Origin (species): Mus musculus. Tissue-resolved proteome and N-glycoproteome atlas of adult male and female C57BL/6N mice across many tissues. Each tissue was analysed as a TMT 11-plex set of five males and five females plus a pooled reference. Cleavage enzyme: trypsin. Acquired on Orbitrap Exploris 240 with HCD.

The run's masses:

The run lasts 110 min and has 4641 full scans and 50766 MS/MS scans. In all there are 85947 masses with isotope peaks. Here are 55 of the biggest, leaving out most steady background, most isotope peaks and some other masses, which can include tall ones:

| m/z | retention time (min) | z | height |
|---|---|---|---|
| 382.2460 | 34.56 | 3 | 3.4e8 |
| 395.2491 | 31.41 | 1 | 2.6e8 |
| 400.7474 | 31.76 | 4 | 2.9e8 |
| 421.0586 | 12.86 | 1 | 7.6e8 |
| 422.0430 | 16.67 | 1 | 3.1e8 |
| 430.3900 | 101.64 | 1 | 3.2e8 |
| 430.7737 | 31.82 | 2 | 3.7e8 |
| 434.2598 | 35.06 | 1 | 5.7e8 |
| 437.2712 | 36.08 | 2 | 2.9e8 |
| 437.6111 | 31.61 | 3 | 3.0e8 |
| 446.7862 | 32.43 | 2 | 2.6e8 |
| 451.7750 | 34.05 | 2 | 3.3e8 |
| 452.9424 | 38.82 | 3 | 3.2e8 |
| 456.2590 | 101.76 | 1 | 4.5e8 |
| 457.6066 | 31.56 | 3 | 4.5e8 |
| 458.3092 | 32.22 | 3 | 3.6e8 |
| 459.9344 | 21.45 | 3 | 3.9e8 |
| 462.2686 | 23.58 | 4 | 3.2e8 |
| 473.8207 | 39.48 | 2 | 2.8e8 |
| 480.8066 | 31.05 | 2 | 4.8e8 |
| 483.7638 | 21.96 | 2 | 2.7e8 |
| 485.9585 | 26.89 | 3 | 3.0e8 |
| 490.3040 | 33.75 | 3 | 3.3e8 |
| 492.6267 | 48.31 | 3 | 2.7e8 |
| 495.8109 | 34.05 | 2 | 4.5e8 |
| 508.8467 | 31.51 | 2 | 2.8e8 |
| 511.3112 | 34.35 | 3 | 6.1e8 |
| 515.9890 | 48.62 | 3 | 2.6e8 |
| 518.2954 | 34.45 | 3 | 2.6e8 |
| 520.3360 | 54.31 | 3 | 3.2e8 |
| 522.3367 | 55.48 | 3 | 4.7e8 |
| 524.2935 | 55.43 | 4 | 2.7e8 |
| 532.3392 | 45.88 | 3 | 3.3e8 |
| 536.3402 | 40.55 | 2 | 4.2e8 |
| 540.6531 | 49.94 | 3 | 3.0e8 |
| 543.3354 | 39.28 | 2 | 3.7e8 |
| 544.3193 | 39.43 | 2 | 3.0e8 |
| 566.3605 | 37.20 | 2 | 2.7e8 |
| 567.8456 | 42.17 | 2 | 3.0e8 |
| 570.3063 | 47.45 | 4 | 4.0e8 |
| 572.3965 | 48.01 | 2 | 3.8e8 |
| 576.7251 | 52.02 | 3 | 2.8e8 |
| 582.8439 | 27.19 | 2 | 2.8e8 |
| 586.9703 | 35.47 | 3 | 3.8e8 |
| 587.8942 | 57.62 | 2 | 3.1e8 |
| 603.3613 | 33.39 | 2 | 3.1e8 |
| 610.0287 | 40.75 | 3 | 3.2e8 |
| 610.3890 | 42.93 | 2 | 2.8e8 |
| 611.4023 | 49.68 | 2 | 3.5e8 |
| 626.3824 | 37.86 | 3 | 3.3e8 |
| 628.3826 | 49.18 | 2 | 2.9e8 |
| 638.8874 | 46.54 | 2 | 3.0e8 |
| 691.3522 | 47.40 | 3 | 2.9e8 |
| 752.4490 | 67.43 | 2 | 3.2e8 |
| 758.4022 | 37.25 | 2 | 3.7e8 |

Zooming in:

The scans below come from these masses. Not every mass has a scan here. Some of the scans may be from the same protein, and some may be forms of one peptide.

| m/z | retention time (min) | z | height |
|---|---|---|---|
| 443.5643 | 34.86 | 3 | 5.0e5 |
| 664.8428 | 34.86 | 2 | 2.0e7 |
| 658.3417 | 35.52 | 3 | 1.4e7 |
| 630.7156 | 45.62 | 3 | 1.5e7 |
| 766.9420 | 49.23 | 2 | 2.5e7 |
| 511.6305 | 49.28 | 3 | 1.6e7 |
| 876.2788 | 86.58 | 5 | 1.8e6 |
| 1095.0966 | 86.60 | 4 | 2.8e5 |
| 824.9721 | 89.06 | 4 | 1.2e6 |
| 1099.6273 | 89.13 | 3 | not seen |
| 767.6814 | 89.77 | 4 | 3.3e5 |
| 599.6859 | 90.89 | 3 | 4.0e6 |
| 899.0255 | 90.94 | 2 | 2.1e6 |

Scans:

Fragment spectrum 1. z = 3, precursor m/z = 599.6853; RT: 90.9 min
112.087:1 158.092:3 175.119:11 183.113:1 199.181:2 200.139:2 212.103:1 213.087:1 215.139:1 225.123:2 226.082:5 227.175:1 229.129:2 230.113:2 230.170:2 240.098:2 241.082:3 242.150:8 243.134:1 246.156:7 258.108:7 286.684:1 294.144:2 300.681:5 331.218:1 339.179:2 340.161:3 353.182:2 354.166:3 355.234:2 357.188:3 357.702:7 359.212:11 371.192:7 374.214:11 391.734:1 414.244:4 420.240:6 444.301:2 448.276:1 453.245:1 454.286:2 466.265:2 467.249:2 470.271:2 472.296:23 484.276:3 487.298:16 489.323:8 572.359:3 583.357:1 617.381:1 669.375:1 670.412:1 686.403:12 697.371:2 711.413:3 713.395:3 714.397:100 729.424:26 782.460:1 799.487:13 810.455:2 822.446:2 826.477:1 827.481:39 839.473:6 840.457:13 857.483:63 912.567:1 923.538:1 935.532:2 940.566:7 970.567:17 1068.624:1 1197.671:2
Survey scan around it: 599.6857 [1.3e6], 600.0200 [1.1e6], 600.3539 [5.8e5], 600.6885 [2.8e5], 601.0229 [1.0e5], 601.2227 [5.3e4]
Annotation: 175.12 [y1]; 246.16 [y2]; 374.21 [y3]; 487.30 [y4]; 729.42 [y6]; 857.48 [y7]; 970.57 [y8]; 359.21 [b1]; 472.30 [b2]; 714.40 [b4]; 827.48 [b5]; 940.57 [b6]; 1068.62 [b7]; 1197.67 [b8]; 158.09 [y1-NH3]; 229.13 [y2-NH3]; 357.19 [y3-NH3]; 470.27 [y4-NH3]; 583.36 [y5-NH3]; 711.41 [y6-H2O]; 839.47 [y7-H2O]; 840.46 [y7-NH3]; 420.24 [y7-H2O^2]; 454.29 [b2-H2O]; 697.37 [b4-NH3]; 810.46 [b5-NH3]; 923.54 [b6-NH3]; 331.22 [a1]; 444.30 [a2]; 572.36 [a3]; 686.40 [a4]; 799.49 [a5]; 912.57 [a6]; 199.18 [internal-LI-CO]; 215.14 [internal-EL-CO]; 225.12 [internal-EL-H2O]; 227.18 [internal-LI]; 230.11 [internal-QE-CO]; 240.10 [internal-QE-H2O]; 242.15 [internal-LQ]; 243.13 [internal-EL]; 258.11 [internal-QE]; 353.18 [internal-IQE-H2O]; 355.23 [internal-LIQ]; 371.19 [internal-IQE]; 484.28 [internal-LIQE]; 112.09 [imm(R-NH3)]; 230.17 [tag ion]
Hits:
* [TMT6plex]-ELQNLIQELLQAR (near certain)
Source protein: Calbindin (Calb1, P12658)

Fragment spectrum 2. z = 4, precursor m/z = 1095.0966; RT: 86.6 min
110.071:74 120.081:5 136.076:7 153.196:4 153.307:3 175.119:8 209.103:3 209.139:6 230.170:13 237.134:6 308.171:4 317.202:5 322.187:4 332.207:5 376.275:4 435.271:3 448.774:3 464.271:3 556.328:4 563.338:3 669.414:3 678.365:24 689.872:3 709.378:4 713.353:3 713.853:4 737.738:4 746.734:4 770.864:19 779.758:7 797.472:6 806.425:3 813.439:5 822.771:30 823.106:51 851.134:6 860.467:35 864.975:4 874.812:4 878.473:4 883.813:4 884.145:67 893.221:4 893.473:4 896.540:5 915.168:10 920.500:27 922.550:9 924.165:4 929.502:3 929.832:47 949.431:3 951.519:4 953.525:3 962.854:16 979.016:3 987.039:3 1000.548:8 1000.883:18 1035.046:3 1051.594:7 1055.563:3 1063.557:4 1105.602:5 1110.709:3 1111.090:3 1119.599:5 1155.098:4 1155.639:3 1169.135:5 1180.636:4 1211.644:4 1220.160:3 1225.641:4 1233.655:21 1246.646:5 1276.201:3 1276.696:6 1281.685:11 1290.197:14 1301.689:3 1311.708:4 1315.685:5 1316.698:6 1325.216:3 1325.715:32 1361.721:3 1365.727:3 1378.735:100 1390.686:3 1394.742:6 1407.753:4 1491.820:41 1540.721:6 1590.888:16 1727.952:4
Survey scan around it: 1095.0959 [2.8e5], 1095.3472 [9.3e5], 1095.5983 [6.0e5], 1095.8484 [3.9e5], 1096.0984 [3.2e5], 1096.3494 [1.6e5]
Annotation: 175.12 [y1]; 322.19 [y2]; 435.27 [y3]; 922.55 [y7]; 1051.59 [y8]; 1180.64 [y9]; 1281.69 [y10]; 1378.74 [y11]; 689.87 [y11^2]; 1491.82 [y12]; 1590.89 [y13]; 1727.95 [y14]; 1155.64 [y20^2]; 317.20 [b1]; 464.27 [b2]; 563.34 [b3]; 678.37 [b4]; 806.43 [b5]; 713.35 [b10^2]; 1540.72 [b11]; 770.86 [b11^2]; 1119.60 [b16^2]; 746.73 [b16^3]; 1169.14 [b17^2]; 779.76 [b17^3]; 1233.66 [b18^2]; 822.77 [b18^3]; 1290.20 [b19^2]; 860.47 [b19^3]; 1325.72 [b20^2]; 884.15 [b20^3]; 929.83 [b21^3]; 962.85 [b22^3]; 1000.55 [b23^3]; 1111.09 [b16-NH3^2]; 1316.70 [b20-H2O^2]; 209.10 [internal-AH]; 209.14 [internal-HV-CO]; 237.13 [internal-HV]; 308.17 [internal-AHV]; 110.07 [imm(H)]; 120.08 [imm(F)]; 136.08 [imm(Y)]; 230.17 [tag ion]; 713.85 [b10^2 13C]; 823.11 [b18^3 13C]; 1000.88 [b23^3 13C]
Hits:
* [TMT6plex]-SFVDQYGQRDDGK[TMT6plex]IGIVELAHVLPTEENFLLLFR (near certain)
Source protein: Calbindin (Calb1, P12658)

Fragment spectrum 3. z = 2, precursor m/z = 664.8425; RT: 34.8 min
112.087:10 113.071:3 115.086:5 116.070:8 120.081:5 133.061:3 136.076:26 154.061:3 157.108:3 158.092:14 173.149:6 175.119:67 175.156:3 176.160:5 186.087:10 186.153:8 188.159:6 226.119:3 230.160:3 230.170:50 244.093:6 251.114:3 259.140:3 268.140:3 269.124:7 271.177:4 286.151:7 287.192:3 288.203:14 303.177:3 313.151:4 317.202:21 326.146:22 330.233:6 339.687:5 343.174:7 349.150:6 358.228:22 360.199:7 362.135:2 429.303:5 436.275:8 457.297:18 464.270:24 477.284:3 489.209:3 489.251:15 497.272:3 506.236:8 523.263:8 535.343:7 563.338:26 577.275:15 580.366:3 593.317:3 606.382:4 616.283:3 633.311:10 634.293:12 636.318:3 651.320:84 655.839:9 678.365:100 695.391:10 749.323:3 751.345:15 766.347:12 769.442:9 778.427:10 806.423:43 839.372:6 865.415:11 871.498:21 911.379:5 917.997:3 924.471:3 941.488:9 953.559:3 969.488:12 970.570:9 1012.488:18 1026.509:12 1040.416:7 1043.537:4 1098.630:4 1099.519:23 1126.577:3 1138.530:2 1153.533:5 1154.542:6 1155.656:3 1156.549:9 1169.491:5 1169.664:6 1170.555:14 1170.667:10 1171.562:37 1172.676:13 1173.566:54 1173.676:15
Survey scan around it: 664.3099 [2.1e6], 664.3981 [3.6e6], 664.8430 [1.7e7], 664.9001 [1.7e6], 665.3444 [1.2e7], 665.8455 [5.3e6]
Compared with scan 2, this peptide measures about 3048.69 Da lighter. The peaks in common include scan 2's b1, b2, b3, b4, b5 and y1.
Annotation: 175.12 [y1]; 303.18 [y2]; 360.20 [y3]; 523.26 [y4]; 651.32 [y5]; 766.35 [y6]; 865.42 [y7]; 1012.49 [y8]; 317.20 [b1]; 464.27 [b2]; 563.34 [b3]; 678.37 [b4]; 806.42 [b5]; 969.49 [b6]; 1026.51 [b7]; 157.11 [y1-H2O]; 158.09 [y1-NH3]; 286.15 [y2-NH3]; 343.17 [y3-NH3]; 506.24 [y4-NH3]; 634.29 [y5-NH3]; 749.32 [y6-NH3]; 436.28 [a2]; 535.34 [a3]; 778.43 [a5]; 941.49 [a6]; 655.84 [precursor-H2O^2]; 186.09 [internal-GQ]; 244.09 [internal-DQ]; 349.15 [internal-QYG]; 112.09 [imm(R-NH3)]; 120.08 [imm(F)]; 136.08 [imm(Y)]; 230.17 [tag ion]
Hits:
* [TMT6plex]-SFVDQYGQR (near certain)
Source protein: Calbindin (Calb1, P12658)
Further peaks fit a co-eluting peptide: [TMT6plex]-GSDFDC[Carbamidomethyl]ELR, charge 2, m/z 664.31; its peaks: 288.20 [y2]; 489.25 [b3]; 577.28 [y4]; 636.32 [b4]; 751.35 [b5]; 839.37 [y6]; 911.38 [b6]; 1040.42 [b7]

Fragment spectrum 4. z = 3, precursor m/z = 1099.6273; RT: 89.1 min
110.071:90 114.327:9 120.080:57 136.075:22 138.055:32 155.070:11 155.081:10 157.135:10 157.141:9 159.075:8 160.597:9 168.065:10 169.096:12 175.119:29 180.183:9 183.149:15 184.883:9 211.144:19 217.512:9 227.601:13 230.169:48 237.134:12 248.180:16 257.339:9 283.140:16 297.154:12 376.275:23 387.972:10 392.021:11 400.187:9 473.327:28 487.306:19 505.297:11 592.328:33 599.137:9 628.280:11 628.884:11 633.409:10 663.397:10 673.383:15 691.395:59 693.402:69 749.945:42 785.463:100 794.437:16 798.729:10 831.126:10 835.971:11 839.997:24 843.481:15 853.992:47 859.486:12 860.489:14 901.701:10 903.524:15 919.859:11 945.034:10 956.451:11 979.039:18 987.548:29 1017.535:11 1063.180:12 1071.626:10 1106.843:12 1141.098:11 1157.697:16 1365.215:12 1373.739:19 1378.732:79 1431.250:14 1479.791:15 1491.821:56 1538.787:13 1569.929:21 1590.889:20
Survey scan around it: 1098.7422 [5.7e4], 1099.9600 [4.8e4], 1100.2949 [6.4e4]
Against scan 2, the neutral mass is about 1080.50 Da lighter. Recurring here: scan 2's y1, y11, y12 and y13. Moved by the same mass, divided by the ion's charge: that scan's b17^2 to 628.88 (b8^2 here), b18^2 to 693.40 (b9^2 here), b19^2 to 749.95 (b10^2 here), b20^2 to 785.46 (b11^2 here).
Annotation: 175.12 [y1]; 1378.73 [y11]; 1491.82 [y12]; 1590.89 [y13]; 1157.70 [b7]; 628.88 [b8^2]; 693.40 [b9^2]; 749.95 [b10^2]; 1569.93 [b11]; 785.46 [b11^2]; 853.99 [b12^2]; 903.52 [b13^2]; 183.15 [internal-LP-CO]; 211.14 [internal-LP]; 237.13 [internal-HV]; 110.07 [imm(H)]; 120.08 [imm(F)]; 230.17 [tag ion]
Hits:
* [TMT6plex]-DDGK[TMT6plex]IGIVELAHVLPTEENFLLLFR (very likely)
Source protein: Calbindin (Calb1, P12658)

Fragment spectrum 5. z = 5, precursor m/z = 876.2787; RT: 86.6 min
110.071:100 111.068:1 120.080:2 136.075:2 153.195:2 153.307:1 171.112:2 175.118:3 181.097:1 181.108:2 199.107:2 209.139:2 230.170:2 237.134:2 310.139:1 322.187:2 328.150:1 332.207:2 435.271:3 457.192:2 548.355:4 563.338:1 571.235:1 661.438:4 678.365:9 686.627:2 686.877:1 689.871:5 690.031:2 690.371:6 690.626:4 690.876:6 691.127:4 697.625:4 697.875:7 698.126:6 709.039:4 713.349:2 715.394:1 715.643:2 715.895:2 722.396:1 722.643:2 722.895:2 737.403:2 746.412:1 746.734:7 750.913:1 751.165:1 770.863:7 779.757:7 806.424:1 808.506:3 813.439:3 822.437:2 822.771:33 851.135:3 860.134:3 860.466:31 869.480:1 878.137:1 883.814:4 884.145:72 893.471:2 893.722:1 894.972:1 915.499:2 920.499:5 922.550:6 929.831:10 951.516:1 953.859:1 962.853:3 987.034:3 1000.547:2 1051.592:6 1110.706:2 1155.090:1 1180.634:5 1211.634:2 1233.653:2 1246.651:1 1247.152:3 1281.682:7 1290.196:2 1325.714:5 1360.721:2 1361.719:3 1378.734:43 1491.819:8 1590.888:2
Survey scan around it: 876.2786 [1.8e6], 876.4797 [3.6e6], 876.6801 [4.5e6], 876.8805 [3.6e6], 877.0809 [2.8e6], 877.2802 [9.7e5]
The same neutral mass as scan 2, in a different charge state and at about the same time. The peaks in common include scan 2's y7, y8, y9, y10, y11, y11^2, y12 and y13.
Annotation: 175.12 [y1]; 322.19 [y2]; 435.27 [y3]; 548.36 [y4]; 661.44 [y5]; 808.51 [y6]; 922.55 [y7]; 1051.59 [y8]; 1180.63 [y9]; 1281.68 [y10]; 1378.73 [y11]; 689.87 [y11^2]; 1491.82 [y12]; 746.41 [y12^2]; 1590.89 [y13]; 563.34 [b3]; 678.37 [b4]; 806.42 [b5]; 713.35 [b10^2]; 770.86 [b11^2]; 690.03 [b14^3]; 709.04 [b15^3]; 746.73 [b16^3]; 779.76 [b17^3]; 1233.65 [b18^2]; 822.77 [b18^3]; 1290.20 [b19^2]; 860.47 [b19^3]; 1325.71 [b20^2]; 884.15 [b20^3]; 929.83 [b21^3]; 962.85 [b22^3]; 1000.55 [b23^3]; 1360.72 [y11-H2O]; 1361.72 [y11-NH3]; 737.40 [y12-H2O^2]; 171.11 [internal-IG]; 181.10 [internal-PT-H2O]; 199.11 [internal-PT]; 209.14 [internal-HV-CO]; 237.13 [internal-HV]; 310.14 [internal-PTE-H2O]; 328.15 [internal-PTE]; 457.19 [internal-PTEE]; 571.24 [internal-PTEEN]; 110.07 [imm(H)]; 120.08 [imm(F)]; 136.08 [imm(Y)]; 230.17 [tag ion]; 690.37 [y11^2 13C]; 690.88 [y11^2 13C2]
Hits:
* [TMT6plex]-SFVDQYGQRDDGK[TMT6plex]IGIVELAHVLPTEENFLLLFR (near certain)
Source protein: Calbindin (Calb1, P12658)

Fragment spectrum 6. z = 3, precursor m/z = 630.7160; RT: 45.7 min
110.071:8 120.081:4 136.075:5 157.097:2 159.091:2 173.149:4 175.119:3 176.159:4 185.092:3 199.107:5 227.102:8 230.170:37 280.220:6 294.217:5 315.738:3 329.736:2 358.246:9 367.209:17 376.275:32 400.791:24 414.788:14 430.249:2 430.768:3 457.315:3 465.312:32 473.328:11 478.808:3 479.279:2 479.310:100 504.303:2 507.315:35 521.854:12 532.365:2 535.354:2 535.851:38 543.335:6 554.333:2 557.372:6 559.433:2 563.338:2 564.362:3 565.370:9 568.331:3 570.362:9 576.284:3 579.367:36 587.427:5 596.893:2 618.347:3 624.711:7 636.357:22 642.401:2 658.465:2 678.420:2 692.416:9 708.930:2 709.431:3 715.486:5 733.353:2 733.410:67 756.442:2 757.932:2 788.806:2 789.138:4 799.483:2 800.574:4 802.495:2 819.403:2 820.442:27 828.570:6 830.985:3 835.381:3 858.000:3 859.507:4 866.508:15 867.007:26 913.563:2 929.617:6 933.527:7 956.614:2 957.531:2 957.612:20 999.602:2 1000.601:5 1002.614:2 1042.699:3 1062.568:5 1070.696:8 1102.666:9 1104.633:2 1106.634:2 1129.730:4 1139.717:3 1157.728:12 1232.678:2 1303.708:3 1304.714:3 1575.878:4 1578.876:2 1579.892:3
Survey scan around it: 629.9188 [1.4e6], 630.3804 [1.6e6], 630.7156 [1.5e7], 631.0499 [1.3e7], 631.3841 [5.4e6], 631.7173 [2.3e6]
Annotation: 376.28 [y1]; 507.32 [y2]; 636.36 [y3]; 733.41 [y4]; 367.21 [y4^2]; 820.44 [y5]; 933.53 [y6]; 1062.57 [y7]; 1232.68 [y9]; 1303.71 [y10]; 587.43 [b1]; 294.22 [b1^2]; 658.47 [b2]; 329.74 [b2^2]; 715.49 [b3]; 358.25 [b3^2]; 828.57 [b4]; 414.79 [b4^2]; 957.61 [b5]; 479.31 [b5^2]; 1070.70 [b6]; 535.85 [b6^2]; 1157.73 [b7]; 579.37 [b7^2]; 692.42 [b9^2]; 757.93 [b10^2]; 618.35 [y3-H2O]; 1139.72 [b7-H2O]; 570.36 [b7-H2O^2]; 559.43 [a1]; 800.57 [a4]; 929.62 [a5]; 1042.70 [a6]; 1129.73 [a7]; 624.71 [precursor-H2O^3]; 157.10 [internal-SP-CO]; 185.09 [internal-SP]; 199.11 [internal-PE-CO]; 227.10 [internal-PE]; 230.17 [tag ion]; 1304.71 [y10 13C]
Hits:
* [TMT6plex]-K[TMT6plex]AGLELSPEMK[TMT6plex] (near certain)
Source protein: Calbindin (Calb1, P12658)

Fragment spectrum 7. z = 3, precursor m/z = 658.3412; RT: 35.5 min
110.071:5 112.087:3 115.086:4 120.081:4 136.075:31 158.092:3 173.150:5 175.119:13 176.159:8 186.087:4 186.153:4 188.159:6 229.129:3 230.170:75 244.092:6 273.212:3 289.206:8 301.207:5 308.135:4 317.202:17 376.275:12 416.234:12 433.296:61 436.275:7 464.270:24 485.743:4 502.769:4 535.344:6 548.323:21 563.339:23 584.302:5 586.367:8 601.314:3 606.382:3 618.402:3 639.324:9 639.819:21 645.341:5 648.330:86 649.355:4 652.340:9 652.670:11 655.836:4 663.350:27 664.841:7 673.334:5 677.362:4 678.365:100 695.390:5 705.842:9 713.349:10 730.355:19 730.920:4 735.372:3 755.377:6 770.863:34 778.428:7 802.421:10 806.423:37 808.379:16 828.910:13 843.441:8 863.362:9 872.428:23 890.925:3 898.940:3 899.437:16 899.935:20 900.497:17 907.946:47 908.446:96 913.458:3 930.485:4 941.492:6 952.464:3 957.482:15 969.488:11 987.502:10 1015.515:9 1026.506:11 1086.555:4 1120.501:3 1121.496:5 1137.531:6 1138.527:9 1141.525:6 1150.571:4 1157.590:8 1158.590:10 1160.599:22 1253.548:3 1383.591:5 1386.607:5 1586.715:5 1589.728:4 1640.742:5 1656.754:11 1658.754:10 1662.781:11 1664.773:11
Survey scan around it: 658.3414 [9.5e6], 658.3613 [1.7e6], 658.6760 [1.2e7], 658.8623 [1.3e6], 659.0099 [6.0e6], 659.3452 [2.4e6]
Compared with scan 3, this peptide measures about 644.33 Da heavier. The peaks in common include scan 3's b1, b2, b3, b4, b5, b6 and b7.
Annotation: 376.28 [y1]; 433.30 [y2]; 548.32 [y3]; 663.35 [y4]; 502.77 [y7^2]; 584.30 [y8^2]; 648.33 [y9^2]; 705.84 [y10^2]; 755.38 [y11^2]; 828.91 [y12^2]; 317.20 [b1]; 464.27 [b2]; 563.34 [b3]; 678.37 [b4]; 806.42 [b5]; 969.49 [b6]; 1026.51 [b7]; 655.84 [b9^2]; 713.35 [b10^2]; 770.86 [b11^2]; 645.34 [y4-H2O]; 802.42 [y5-NH3]; 930.49 [y6-NH3]; 987.50 [y7-NH3]; 1150.57 [y8-NH3]; 639.32 [y9-H2O^2]; 639.82 [y9-NH3^2]; 952.46 [b6-NH3]; 1137.53 [b8-NH3]; 289.21 [a1]; 436.28 [a2]; 535.34 [a3]; 778.43 [a5]; 941.49 [a6]; 652.34 [precursor-H2O^3]; 652.67 [precursor-NH3^3]; 158.09 [internal-GQ-CO]; 186.09 [internal-GQ]; 244.09 [internal-DQ]; 112.09 [imm(R-NH3)]; 120.08 [imm(F)]; 136.08 [imm(Y)]; 230.17 [tag ion]
Hits:
* [TMT6plex]-SFVDQYGQRDDGK[TMT6plex] (near certain)
Source protein: Calbindin (Calb1, P12658)

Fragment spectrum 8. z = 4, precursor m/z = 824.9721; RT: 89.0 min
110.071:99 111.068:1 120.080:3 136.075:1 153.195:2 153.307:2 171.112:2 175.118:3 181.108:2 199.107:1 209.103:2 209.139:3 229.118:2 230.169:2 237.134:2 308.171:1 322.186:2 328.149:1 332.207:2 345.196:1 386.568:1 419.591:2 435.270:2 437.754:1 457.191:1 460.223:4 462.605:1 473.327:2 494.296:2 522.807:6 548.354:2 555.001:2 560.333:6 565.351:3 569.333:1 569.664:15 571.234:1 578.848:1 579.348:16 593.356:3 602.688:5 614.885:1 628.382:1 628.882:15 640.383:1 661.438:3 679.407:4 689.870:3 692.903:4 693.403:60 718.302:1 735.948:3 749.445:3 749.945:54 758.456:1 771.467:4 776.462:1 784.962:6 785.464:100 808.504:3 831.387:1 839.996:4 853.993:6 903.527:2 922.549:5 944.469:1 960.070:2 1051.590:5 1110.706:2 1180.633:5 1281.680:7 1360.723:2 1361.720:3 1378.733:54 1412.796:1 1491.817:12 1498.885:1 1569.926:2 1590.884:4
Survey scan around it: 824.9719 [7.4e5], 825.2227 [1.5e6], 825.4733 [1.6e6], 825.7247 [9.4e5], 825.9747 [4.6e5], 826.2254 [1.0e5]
Same neutral mass as scan 4, in a different charge state and at about the same time. The peaks in common include scan 4's b11, b11^2, b12^2, b13^2, y1, y11, y12 and y13.
Annotation: 175.12 [y1]; 322.19 [y2]; 435.27 [y3]; 548.35 [y4]; 661.44 [y5]; 808.50 [y6]; 922.55 [y7]; 1051.59 [y8]; 1180.63 [y9]; 1281.68 [y10]; 1378.73 [y11]; 689.87 [y11^2]; 1491.82 [y12]; 1590.88 [y13]; 345.20 [b1]; 460.22 [b2]; 437.75 [b4^2]; 494.30 [b5^2]; 522.81 [b6^2]; 579.35 [b7^2]; 628.88 [b8^2]; 693.40 [b9^2]; 1498.89 [b10]; 749.95 [b10^2]; 1569.93 [b11]; 785.46 [b11^2]; 853.99 [b12^2]; 569.66 [b12^3]; 903.53 [b13^2]; 602.69 [b13^3]; 960.07 [b14^2]; 640.38 [b14^3]; 1360.72 [y11-H2O]; 776.46 [b11-H2O^2]; 171.11 [internal-IG]; 181.11 [internal-AH-CO]; 199.11 [internal-PT]; 209.10 [internal-AH]; 209.14 [internal-HV-CO]; 229.12 [internal-VE]; 237.13 [internal-HV]; 308.17 [internal-AHV]; 328.15 [internal-PTE]; 457.19 [internal-PTEE]; 571.23 [internal-PTEEN]; 718.30 [internal-PTEENF]; 110.07 [imm(H)]; 120.08 [imm(F)]; 230.17 [tag ion]; 1361.72 [y11-H2O 13C]
Hits:
* [TMT6plex]-DDGK[TMT6plex]IGIVELAHVLPTEENFLLLFR (near certain)
Source protein: Calbindin (Calb1, P12658)

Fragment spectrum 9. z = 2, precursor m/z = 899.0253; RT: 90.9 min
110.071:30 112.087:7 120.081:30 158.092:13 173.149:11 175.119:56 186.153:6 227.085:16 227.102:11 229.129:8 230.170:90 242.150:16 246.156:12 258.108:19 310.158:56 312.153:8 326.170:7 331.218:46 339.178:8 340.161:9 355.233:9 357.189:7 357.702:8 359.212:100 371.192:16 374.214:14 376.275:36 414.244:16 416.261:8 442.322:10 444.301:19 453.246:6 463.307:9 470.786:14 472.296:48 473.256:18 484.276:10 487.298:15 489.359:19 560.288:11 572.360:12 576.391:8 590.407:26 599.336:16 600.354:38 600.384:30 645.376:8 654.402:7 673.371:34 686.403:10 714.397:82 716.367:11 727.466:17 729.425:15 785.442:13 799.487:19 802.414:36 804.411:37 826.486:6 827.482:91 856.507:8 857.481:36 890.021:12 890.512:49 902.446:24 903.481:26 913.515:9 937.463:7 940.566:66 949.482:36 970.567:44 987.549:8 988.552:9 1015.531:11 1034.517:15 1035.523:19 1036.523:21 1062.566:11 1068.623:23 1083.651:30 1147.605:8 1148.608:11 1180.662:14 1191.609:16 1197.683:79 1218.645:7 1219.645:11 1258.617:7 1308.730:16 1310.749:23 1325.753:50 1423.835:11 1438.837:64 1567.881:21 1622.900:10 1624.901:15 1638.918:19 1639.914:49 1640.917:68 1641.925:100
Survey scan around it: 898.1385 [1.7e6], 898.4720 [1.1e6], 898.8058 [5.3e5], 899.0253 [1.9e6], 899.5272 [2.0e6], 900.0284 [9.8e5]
Same neutral mass as scan 1, in a different charge state and at about the same time. Shared peaks include that scan's b7, y1, y2, y3, y4, y6, y7 and y8.
Annotation: 175.12 [y1]; 246.16 [y2]; 374.21 [y3]; 487.30 [y4]; 600.38 [y5]; 729.43 [y6]; 857.48 [y7]; 970.57 [y8]; 1083.65 [y9]; 1325.75 [y11]; 1438.84 [y12]; 359.21 [b1]; 472.30 [b2]; 600.35 [b3]; 714.40 [b4]; 827.48 [b5]; 940.57 [b6]; 1068.62 [b7]; 1310.75 [b9]; 1423.84 [b10]; 158.09 [y1-NH3]; 229.13 [y2-NH3]; 357.19 [y3-NH3]; 1308.73 [y11-NH3]; 331.22 [a1]; 444.30 [a2]; 572.36 [a3]; 686.40 [a4]; 799.49 [a5]; 890.02 [precursor-H2O^2]; 890.51 [precursor-NH3^2]; 242.15 [internal-LQ]; 258.11 [internal-QE]; 355.23 [internal-LIQ]; 371.19 [internal-IQE]; 484.28 [internal-LIQE]; 112.09 [imm(R-NH3)]; 230.17 [tag ion]
Hits:
* [TMT6plex]-ELQNLIQELLQAR (near certain)
Source protein: Calbindin (Calb1, P12658)

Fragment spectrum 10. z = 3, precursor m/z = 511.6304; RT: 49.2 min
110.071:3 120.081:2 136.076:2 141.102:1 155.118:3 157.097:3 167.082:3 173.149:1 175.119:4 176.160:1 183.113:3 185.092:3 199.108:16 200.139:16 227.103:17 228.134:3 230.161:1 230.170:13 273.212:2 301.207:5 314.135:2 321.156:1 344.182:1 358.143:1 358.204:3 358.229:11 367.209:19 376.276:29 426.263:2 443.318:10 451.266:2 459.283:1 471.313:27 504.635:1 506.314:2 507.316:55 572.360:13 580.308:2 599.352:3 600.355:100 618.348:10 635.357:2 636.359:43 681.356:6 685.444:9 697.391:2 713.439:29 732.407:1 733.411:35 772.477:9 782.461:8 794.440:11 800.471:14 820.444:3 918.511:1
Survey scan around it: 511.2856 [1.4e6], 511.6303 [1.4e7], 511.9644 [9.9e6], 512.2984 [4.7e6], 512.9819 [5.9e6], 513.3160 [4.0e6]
Compared with scan 6, this peptide measures about 357.26 Da lighter. The peaks in common include that scan's y1, y2, y3, y4, y4^2 and y5. Moved by the same mass: that scan's b2 to 301.21 (b1 here), b3 to 358.23 (b2 here), b4 to 471.31 (b3 here), b5 to 600.36 (b4 here), b6 to 713.44 (b5 here).
Annotation: 376.28 [y1]; 507.32 [y2]; 636.36 [y3]; 733.41 [y4]; 367.21 [y4^2]; 820.44 [y5]; 301.21 [b1]; 358.23 [b2]; 471.31 [b3]; 600.36 [b4]; 713.44 [b5]; 800.47 [b6]; 618.35 [y3-H2O]; 358.20 [y4-H2O^2]; 782.46 [b6-H2O]; 273.21 [a1]; 443.32 [a3]; 572.36 [a4]; 685.44 [a5]; 772.48 [a6]; 157.10 [internal-SP-CO]; 167.08 [internal-SP-H2O]; 185.09 [internal-SP]; 199.11 [internal-PE-CO]; 227.10 [internal-PE]; 314.14 [internal-SPE]; 358.14 [internal-PEM]; 230.17 [tag ion]
Hits:
* [TMT6plex]-AGLELSPEMK[TMT6plex] (near certain)
Source protein: Calbindin (Calb1, P12658)

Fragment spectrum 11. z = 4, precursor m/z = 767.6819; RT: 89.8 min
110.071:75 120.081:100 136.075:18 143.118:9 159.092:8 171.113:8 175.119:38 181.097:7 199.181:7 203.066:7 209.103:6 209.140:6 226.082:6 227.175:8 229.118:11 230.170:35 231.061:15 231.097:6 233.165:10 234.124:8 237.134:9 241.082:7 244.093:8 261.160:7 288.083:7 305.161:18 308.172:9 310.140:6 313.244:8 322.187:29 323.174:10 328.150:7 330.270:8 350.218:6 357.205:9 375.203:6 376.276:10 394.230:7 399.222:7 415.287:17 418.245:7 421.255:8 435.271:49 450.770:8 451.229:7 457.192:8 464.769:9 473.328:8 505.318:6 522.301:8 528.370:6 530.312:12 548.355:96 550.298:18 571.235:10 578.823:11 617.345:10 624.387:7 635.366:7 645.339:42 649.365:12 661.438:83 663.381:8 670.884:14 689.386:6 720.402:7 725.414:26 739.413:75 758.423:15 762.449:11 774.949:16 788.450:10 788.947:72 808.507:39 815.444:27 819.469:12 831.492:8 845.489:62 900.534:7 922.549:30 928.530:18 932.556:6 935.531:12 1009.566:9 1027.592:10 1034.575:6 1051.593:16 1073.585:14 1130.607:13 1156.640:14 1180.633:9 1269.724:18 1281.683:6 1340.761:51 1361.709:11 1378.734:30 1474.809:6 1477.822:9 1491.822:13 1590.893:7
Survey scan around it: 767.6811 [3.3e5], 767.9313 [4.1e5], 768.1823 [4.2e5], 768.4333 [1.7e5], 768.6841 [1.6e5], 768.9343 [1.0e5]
Relative to scan 8, the neutral mass is about 229.16 Da lighter. Shared peaks include scan 8's y6, y7, y8, y9, y10, y11, y12 and y13. Shifted by that mass, divided by the ion's charge: scan 8's b2 to 231.06, b4^2 to 323.17, b7^2 to 464.77, b9^2 to 578.82, b10 to 1269.72.
Annotation: 175.12 [y1]; 322.19 [y2]; 435.27 [y3]; 548.36 [y4]; 661.44 [y5]; 808.51 [y6]; 922.55 [y7]; 1051.59 [y8]; 1180.63 [y9]; 1281.68 [y10]; 1378.73 [y11]; 1491.82 [y12]; 1590.89 [y13]; 231.06 [b2]; 288.08 [b3]; 645.34 [b4]; 323.17 [b4^2]; 758.42 [b5]; 815.44 [b6]; 928.53 [b7]; 464.77 [b7^2]; 1027.59 [b8]; 1156.64 [b9]; 578.82 [b9^2]; 1269.72 [b10]; 635.37 [b10^2]; 1340.76 [b11]; 670.88 [b11^2]; 1477.82 [b12]; 739.41 [b12^2]; 788.95 [b13^2]; 845.49 [b14^2]; 1073.59 [b18^2]; 1130.61 [b19^2]; 305.16 [y2-NH3]; 418.25 [y3-NH3]; 1034.58 [y8-NH3]; 1361.71 [y11-NH3]; 399.22 [b6-H2O^2]; 935.53 [b16-H2O^2]; 203.07 [a2]; 617.35 [a4]; 900.53 [a7]; 143.12 [internal-IG-CO]; 171.11 [internal-IG]; 199.18 [internal-LL-CO]; 209.10 [internal-AH]; 209.14 [internal-HV-CO]; 226.08 [internal-EN-H2O]; 227.18 [internal-LL]; 229.12 [internal-VE]; 231.10 [internal-TE]; 233.17 [internal-FL-CO]; 237.13 [internal-HV]; 244.09 [internal-EN]; 261.16 [internal-FL]; 308.17 [internal-AHV]; 310.14 [internal-PTE-H2O]; 328.15 [internal-PTE]; 350.22 [internal-HVL]; 375.20 [internal-NFL]; 415.29 [internal-GK[TMT6plex]]; 421.26 [internal-LAHV]; 451.23 [internal-ELAH]; 457.19 [internal-PTEE]; 528.37 [internal-GK[TMT6plex]I]; 530.31 [internal-DGK[TMT6plex]]; 571.24 [internal-PTEEN]; 110.07 [imm(H)]; 120.08 [imm(F)]; 230.17 [tag ion]
Hits:
* DDGK[TMT6plex]IGIVELAHVLPTEENFLLLFR (near certain)
Source protein: Calbindin (Calb1, P12658)

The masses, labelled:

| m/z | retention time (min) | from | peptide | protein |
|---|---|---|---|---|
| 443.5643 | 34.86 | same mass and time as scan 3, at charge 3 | [TMT6plex]-SFVDQYGQR | Calb1 |
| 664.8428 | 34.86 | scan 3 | [TMT6plex]-SFVDQYGQR | Calb1 |
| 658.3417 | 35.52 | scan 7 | [TMT6plex]-SFVDQYGQRDDGK[TMT6plex] | Calb1 |
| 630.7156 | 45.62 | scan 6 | [TMT6plex]-K[TMT6plex]AGLELSPEMK[TMT6plex] | Calb1 |
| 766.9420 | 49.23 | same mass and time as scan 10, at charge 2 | [TMT6plex]-AGLELSPEMK[TMT6plex] | Calb1 |
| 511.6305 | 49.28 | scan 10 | [TMT6plex]-AGLELSPEMK[TMT6plex] | Calb1 |
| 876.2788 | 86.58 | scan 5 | [TMT6plex]-SFVDQYGQRDDGK[TMT6plex]IGIVELAHVLPTEENFLLLFR | Calb1 |
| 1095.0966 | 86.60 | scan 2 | [TMT6plex]-SFVDQYGQRDDGK[TMT6plex]IGIVELAHVLPTEENFLLLFR | Calb1 |
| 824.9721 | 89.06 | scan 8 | [TMT6plex]-DDGK[TMT6plex]IGIVELAHVLPTEENFLLLFR | Calb1 |
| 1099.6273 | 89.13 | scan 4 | [TMT6plex]-DDGK[TMT6plex]IGIVELAHVLPTEENFLLLFR | Calb1 |
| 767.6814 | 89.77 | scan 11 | DDGK[TMT6plex]IGIVELAHVLPTEENFLLLFR | Calb1 |
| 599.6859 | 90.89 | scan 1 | [TMT6plex]-ELQNLIQELLQAR | Calb1 |
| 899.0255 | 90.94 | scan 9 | [TMT6plex]-ELQNLIQELLQAR | Calb1 |

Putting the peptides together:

- Scans 1, 2, 3, 4, 5, 6, 7, 8, 9, 10 and 11: 7 peptides of Calbindin (Calb1, P12658). These scans cover residues 35-47 and 49-93 of its 261 residues.